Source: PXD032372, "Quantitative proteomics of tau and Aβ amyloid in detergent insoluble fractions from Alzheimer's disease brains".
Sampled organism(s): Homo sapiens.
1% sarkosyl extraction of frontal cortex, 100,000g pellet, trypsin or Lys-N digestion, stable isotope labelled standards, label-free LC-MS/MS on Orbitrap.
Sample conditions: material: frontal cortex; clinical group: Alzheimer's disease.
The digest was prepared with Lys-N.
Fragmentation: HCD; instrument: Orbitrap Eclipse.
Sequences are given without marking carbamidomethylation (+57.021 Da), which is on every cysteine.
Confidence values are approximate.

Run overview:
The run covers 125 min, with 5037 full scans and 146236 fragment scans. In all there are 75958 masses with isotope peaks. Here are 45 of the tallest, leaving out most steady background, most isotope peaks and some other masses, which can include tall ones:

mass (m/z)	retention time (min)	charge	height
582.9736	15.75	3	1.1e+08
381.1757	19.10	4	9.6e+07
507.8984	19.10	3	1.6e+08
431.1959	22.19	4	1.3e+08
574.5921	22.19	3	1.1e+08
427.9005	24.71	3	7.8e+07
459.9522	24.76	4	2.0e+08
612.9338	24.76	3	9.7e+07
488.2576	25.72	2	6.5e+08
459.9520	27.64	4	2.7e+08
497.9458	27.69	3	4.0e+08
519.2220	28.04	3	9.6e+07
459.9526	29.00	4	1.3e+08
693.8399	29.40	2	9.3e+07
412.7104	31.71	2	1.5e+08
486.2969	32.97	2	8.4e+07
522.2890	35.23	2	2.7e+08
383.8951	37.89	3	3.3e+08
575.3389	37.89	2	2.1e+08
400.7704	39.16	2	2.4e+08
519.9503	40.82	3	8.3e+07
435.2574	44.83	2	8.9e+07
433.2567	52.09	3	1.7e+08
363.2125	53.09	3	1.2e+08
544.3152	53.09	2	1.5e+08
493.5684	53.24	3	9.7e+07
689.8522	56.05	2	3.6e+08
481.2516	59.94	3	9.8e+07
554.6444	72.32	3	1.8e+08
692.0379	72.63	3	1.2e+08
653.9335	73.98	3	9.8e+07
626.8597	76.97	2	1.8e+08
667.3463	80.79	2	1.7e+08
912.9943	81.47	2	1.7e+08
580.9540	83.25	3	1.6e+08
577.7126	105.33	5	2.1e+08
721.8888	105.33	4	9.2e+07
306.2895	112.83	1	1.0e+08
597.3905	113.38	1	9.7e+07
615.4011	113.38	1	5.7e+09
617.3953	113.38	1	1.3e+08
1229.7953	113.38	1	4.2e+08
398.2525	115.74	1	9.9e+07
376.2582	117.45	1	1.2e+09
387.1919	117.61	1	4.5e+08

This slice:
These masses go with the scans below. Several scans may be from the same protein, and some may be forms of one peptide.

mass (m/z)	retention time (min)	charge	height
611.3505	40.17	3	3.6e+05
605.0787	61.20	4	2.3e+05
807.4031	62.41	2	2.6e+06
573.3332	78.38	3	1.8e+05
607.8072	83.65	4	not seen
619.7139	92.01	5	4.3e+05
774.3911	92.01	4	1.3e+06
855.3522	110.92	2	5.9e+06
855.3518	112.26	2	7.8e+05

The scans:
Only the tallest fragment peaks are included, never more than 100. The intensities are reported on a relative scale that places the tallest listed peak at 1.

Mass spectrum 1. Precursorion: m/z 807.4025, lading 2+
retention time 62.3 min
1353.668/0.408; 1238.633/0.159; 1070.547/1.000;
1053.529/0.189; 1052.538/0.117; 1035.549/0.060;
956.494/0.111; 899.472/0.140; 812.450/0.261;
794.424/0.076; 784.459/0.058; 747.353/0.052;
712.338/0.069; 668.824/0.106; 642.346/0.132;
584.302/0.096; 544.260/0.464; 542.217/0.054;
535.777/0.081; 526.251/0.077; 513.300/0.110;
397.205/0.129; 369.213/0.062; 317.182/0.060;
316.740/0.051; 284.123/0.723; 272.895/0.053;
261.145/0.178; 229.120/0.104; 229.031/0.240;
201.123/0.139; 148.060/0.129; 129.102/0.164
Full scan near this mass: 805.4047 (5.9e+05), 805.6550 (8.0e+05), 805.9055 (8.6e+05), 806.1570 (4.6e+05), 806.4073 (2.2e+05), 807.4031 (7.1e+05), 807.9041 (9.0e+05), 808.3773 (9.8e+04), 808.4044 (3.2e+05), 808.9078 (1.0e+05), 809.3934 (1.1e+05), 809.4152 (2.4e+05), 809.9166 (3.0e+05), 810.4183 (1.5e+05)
Top hit: KTSPVEGLSGNPADLE
Confidence in the match: 0.99
Source protein: Plasma membrane calcium-transporting ATPase 4 (ATP2B4, P23634)
Peaks accounted for: y1 148.06; internal LS 201.12; internal VE 229.12; y2 261.15; internal PAD 284.12; b3 317.18; b4-NH3 397.21; b5 513.30; y5-H2O 526.25; b11(2+) 535.78; y5 544.26; b12(2+) 584.30; b6 642.35; b14-NH3(2+) 668.82; a8 784.46; b8 812.45; b9 899.47; b10 956.49; b11-H2O 1052.54; b11-NH3 1053.53; b11 1070.55; b13 1238.63; b14 1353.67

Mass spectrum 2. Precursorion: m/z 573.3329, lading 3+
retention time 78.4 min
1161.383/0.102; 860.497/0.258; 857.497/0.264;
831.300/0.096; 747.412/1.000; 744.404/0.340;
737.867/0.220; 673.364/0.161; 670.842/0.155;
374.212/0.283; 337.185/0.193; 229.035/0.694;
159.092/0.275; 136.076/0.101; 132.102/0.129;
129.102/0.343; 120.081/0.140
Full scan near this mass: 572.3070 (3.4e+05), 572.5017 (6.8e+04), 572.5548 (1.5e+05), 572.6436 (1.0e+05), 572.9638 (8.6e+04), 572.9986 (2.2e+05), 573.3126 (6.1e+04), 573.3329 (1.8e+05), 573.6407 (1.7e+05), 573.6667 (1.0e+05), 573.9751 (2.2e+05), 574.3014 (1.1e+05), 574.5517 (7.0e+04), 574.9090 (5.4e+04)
Top hit: KLIGNM[+15.9949]ALLPIRSQF isolated at M+1
Confidence in the match: 0.90
Source protein: Actin-related protein 2/3 complex subunit 3 (ARPC3, O15145)
Peaks accounted for: imm(F) 120.08; b6(2+) 337.19; y6(2+) 374.21; b6 673.36; b7 744.40; y6 747.41; b8 857.50; y7 860.50

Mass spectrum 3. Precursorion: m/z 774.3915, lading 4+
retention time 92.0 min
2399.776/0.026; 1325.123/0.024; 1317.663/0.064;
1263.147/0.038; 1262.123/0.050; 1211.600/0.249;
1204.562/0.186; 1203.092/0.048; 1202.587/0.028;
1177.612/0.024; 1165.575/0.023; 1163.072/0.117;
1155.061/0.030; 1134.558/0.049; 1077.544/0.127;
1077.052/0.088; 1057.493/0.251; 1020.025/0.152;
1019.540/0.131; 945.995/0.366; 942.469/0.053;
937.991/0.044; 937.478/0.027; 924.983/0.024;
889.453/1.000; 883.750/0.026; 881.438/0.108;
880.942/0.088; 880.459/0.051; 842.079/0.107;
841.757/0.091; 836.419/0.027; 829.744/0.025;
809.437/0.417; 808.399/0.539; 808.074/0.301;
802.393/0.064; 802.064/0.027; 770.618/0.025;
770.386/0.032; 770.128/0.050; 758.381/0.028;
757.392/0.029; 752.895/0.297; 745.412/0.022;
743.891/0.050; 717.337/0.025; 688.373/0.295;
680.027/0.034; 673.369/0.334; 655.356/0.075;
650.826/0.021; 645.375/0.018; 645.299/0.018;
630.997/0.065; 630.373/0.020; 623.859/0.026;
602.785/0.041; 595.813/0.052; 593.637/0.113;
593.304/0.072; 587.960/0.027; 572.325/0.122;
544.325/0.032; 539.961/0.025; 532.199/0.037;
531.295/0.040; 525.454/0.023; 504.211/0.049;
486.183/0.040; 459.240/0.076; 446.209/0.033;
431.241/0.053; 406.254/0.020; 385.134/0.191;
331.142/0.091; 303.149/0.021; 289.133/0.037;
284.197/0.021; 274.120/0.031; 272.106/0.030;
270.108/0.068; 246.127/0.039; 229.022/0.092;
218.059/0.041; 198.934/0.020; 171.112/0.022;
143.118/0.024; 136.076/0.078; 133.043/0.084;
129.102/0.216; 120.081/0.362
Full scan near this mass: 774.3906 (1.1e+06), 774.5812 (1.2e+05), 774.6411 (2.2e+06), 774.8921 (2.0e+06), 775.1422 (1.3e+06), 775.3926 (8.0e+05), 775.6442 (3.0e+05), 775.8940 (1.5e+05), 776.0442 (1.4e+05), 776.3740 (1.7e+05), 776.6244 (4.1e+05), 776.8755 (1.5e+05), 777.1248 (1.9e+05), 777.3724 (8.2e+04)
Top hit: KCGILTPGDDFLCLEGKEFNRLIRNE
Confidence in the match: 0.99
Source protein: Plasma membrane calcium-transporting ATPase 4 (ATP2B4, P23634)
Peaks accounted for: imm(F) 120.08; imm(C(cam)) 133.04; internal GI-CO 143.12; internal GI 171.11; internal CG 218.06; internal LC-CO 246.13; internal PGD 270.11; b2-NH3 272.11; internal LC 274.12; internal GIL 284.20; b2 289.13; internal CGI 331.14; internal PGDD 385.13; a4 431.24; b4 459.24; y4 531.30; y13(3+) 539.96; a5 544.33; b5 572.33; y14(3+) 593.30; y14(3+) 13C 593.64; y9(2+) 595.81; b11(2+) 602.79; y15(3+) 631.00; a6 645.38; b12-NH3(2+) 650.83; b6-H2O 655.36; b6 673.37; y16(3+) 680.03; y11(2+) 688.37; y12-H2O(2+) 743.89; y12(2+) 752.90; precursor-NH3(4+) 770.13; precursor-NH3(4+) 13C 770.39; y20(3+) 808.07; y13(2+) 809.44; y21(3+) 841.76; y14-H2O(2+) 880.46; y14-NH3(2+) 880.94; y14-NH3(2+) 13C 881.44; y14(2+) 889.45; y15-NH3(2+) 937.48; b9 942.47; y15(2+) 946.00; y16(2+) 1019.54; b10 1057.49; y17(2+) 1077.05; y18(2+) 1134.56; y19(2+) 1163.07; y20-H2O(2+) 1202.59; y20-NH3(2+) 1203.09; b11 1204.56; y20(2+) 1211.60; y21(2+) 1262.12; b12 1317.66

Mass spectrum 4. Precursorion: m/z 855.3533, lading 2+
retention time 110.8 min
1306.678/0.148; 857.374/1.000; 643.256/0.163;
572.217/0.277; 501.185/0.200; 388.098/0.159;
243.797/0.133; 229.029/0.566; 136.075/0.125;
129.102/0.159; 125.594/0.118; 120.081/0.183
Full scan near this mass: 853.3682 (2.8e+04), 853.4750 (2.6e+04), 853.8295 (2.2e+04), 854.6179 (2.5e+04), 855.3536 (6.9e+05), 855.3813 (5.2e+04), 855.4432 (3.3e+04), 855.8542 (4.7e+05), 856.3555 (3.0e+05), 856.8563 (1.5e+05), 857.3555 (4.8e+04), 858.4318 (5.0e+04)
Top hit: [+42.0106]-DDDIAALVVDNGSGM[+15.9949]C
Confidence in the match: 0.90
Source protein: Actin, cytoplasmic 1 (ACTB, P60709)
Peaks accounted for: b3 388.10; b4 501.19; b5 572.22; b6 643.26

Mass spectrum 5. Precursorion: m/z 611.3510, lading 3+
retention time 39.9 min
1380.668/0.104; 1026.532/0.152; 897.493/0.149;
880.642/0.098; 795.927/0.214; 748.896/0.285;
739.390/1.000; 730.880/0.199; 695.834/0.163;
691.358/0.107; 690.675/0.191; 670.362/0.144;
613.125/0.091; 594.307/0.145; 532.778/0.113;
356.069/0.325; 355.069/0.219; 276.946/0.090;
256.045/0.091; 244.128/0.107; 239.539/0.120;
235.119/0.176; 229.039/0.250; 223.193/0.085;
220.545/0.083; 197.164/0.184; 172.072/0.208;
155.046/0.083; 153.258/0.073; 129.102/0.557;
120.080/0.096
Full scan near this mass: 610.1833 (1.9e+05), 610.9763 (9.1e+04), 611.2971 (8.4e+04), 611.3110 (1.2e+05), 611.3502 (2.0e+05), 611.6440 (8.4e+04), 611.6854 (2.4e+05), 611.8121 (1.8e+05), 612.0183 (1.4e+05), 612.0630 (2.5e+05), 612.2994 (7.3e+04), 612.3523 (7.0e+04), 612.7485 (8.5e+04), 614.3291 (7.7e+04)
Top hit: KILPPEKEGGLPRQVGN
Confidence in the match: 0.90
Source protein: Plasma membrane calcium-transporting ATPase 4 (ATP2B4, P23634)
Peaks accounted for: y2-H2O 172.07; y6 670.36; y14-NH3(2+) 730.88; y14(2+) 739.39; y15(2+) 795.93; y9 897.49; y10 1026.53

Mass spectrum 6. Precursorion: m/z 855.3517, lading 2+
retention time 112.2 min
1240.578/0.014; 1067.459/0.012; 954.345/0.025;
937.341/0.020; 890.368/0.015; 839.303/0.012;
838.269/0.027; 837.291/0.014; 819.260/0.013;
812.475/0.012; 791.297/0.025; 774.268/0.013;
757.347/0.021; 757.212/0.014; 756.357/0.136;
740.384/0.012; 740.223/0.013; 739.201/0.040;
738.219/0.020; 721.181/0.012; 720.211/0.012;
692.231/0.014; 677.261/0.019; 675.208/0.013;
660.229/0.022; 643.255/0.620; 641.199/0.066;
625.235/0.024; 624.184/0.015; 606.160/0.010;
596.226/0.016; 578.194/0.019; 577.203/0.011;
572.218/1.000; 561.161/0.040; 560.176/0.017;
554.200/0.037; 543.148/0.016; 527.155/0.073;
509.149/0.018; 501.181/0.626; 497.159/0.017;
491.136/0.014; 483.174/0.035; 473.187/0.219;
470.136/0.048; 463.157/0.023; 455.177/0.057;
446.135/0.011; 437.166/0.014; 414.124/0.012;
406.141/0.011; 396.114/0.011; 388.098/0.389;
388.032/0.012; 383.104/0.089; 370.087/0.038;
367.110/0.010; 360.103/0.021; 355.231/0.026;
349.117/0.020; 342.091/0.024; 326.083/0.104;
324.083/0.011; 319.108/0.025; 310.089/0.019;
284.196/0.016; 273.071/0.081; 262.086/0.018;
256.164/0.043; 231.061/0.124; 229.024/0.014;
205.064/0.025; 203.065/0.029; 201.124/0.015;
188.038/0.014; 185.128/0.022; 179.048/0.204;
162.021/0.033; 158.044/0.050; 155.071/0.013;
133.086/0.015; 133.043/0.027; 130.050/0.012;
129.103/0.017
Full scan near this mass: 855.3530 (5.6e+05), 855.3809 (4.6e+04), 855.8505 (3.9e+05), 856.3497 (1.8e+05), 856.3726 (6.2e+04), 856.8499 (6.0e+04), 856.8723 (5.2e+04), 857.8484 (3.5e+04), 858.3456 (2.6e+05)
Same precursor as scan 4. Shared peaks include that scan's b3, b4, b5 and b6.
Top hit: [+42.0106]-DDDIAALVVDNGSGM[+15.9949]C
Confidence in the match: 0.99
Source protein: Actin, cytoplasmic 1 (ACTB, P60709)
Peaks accounted for: a1 130.05; imm(C(cam)) 133.04; b1 158.04; y1 179.05; internal IA 185.13; internal DD-CO 203.07; internal GM[+15.9949] 205.06; internal DD 231.06; internal IAA 256.16; y2-CH4SO 262.09; b2 273.07; internal ALV 284.20; y3-CH4SO 319.11; y2 326.08; internal GSGM[+15.9949] 349.12; internal AALV 355.23; a3 360.10; b3-H2O 370.09; y3 383.10; b3 388.10; y4-CH4SO 406.14; y5-CH4SO 463.16; y4 470.14; a4 473.19; b4-H2O 483.17; b4 501.18; y5-H2O 509.15; y5 527.16; b5 572.22; y6-CH4SO 577.20; y6 641.20; b6 643.26; y7-CH4SO 692.23; y7-H2O 738.22; y7-NH3 739.20; y8-CH4SO 791.30; y8-H2O 837.29; y8-NH3 838.27; y9-CH4SO 890.37; y9-NH3 937.34

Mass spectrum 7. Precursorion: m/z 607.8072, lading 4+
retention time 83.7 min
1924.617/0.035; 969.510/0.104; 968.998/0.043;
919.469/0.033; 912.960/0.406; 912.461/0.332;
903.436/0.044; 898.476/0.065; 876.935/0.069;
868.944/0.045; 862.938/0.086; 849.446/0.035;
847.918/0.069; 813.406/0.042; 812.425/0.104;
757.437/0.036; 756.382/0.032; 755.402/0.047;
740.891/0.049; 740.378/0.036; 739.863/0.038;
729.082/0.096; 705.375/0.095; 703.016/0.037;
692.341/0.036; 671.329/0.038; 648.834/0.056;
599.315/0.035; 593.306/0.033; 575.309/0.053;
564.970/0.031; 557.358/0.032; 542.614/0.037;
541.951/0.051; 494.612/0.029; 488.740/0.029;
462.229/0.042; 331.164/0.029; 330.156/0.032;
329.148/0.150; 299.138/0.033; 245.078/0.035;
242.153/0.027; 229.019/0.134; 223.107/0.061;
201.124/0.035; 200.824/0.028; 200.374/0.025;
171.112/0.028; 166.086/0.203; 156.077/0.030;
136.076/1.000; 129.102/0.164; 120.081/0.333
Top hit: KGPAPRETKDTDIVDEAIYYF
Confidence in the match: 0.90
Source protein: Actin-related protein 2/3 complex subunit 3 (ARPC3, O15145)
Peaks accounted for: imm(F) 120.08; imm(Y) 136.08; y1 166.09; internal DE 245.08; y2 329.15; b15(3+) 541.95; b12(2+) 648.83; y17(3+) 692.34; b13(2+) 705.38; b15(2+) 812.43; b16(2+) 876.94; b17(2+) 912.46; b17(2+) 13C 912.96; b18(2+) 969.00

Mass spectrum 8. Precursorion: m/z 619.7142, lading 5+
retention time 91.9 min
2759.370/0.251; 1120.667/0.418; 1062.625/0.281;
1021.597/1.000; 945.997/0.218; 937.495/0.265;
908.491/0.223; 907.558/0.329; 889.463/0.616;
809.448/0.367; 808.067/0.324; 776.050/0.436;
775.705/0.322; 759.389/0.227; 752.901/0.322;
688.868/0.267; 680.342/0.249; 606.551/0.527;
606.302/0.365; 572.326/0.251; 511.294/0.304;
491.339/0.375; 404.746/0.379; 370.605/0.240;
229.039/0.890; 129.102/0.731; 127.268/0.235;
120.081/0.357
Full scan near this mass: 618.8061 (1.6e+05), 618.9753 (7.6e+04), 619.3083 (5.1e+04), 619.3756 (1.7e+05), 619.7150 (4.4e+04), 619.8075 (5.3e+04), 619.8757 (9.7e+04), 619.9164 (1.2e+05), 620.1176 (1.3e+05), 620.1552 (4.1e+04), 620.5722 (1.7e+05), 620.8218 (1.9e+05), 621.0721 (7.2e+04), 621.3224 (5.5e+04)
The same neutral mass as scan 3, in a different charge state and at about the same time. Recurring here: that scan's b5, y12(2+), y13(2+), y14(2+), y15(2+) and y20(3+).
Top hit: KCGILTPGDDFLCLEGKEFNRLIRNE
Confidence in the match: 0.90
Source protein: Plasma membrane calcium-transporting ATPase 4 (ATP2B4, P23634)
Peaks accounted for: imm(F) 120.08; b5 572.33; y12(2+) 752.90; y19(3+) 775.71; y20(3+) 808.07; y13(2+) 809.45; y14(2+) 889.46; y15-NH3(2+) 937.50; y15(2+) 946.00

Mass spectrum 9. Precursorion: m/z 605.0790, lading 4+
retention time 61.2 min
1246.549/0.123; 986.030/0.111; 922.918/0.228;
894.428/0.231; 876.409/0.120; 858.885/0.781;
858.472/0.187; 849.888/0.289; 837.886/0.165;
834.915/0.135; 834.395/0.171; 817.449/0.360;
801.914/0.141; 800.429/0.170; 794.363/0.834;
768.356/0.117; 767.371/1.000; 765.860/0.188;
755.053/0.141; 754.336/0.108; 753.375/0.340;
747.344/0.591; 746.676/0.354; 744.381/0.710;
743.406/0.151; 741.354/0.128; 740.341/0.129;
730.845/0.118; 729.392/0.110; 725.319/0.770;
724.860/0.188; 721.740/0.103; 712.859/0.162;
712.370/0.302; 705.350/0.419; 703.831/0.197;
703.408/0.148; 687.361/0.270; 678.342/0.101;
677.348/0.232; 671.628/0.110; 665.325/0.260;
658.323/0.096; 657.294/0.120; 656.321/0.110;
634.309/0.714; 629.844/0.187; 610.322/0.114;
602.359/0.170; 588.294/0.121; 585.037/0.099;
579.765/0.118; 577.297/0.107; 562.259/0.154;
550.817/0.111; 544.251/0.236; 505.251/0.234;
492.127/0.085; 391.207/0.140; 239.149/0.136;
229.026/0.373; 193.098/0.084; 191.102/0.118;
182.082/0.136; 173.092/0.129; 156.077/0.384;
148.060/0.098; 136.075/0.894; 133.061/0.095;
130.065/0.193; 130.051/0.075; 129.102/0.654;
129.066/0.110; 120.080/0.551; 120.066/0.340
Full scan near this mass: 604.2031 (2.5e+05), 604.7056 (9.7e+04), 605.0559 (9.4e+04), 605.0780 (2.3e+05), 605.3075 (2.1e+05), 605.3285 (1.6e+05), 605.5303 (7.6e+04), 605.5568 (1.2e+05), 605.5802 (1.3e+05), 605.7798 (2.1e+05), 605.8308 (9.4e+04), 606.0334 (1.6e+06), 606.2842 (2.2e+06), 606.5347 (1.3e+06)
Top hit: KQAGITVRM[+15.9949]VTGDNINTARAIAT
Confidence in the match: 0.90
Source protein: Plasma membrane calcium-transporting ATPase 4 (ATP2B4, P23634)
Peaks accounted for: y1 120.07; b2-H2O(2+) 120.08; y2-H2O 173.09; y2 191.10; b2-H2O 239.15; b10(2+) 550.82; y6 602.36; b12(2+) 629.84; b13(2+) 687.36; y7 703.41; b14(2+) 744.38; y8-NH3 800.43; y8 817.45

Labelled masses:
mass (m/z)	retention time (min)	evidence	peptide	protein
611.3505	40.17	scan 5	KILPPEKEGGLPRQVGN	ATP2B4
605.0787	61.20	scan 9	KQAGITVRM[+15.9949]VTGDNINTARAIAT	ATP2B4
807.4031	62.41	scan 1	KTSPVEGLSGNPADLE	ATP2B4
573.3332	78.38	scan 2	KLIGNM[+15.9949]ALLPIRSQF isolated at M+1	ARPC3
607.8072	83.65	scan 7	KGPAPRETKDTDIVDEAIYYF	ARPC3
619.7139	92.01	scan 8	KCGILTPGDDFLCLEGKEFNRLIRNE	ATP2B4
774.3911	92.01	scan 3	KCGILTPGDDFLCLEGKEFNRLIRNE	ATP2B4
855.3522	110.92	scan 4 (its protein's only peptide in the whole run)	[+42.0106]-DDDIAALVVDNGSGM[+15.9949]C	ACTB (rests on one peptide)
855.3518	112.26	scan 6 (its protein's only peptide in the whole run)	[+42.0106]-DDDIAALVVDNGSGM[+15.9949]C	ACTB (rests on one peptide)

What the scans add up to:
- Scans 1, 3, 5, 8 and 9: 4 peptides of Plasma membrane calcium-transporting ATPase 4 (ATP2B4, P23634). These scans cover residues 59-74, 517-533 and 686-734 of its 1241 residues.
- Scans 2 and 7: 2 peptides of Actin-related protein 2/3 complex subunit 3 (ARPC3, O15145). These scans cover residues 14-49 of its 178 residues.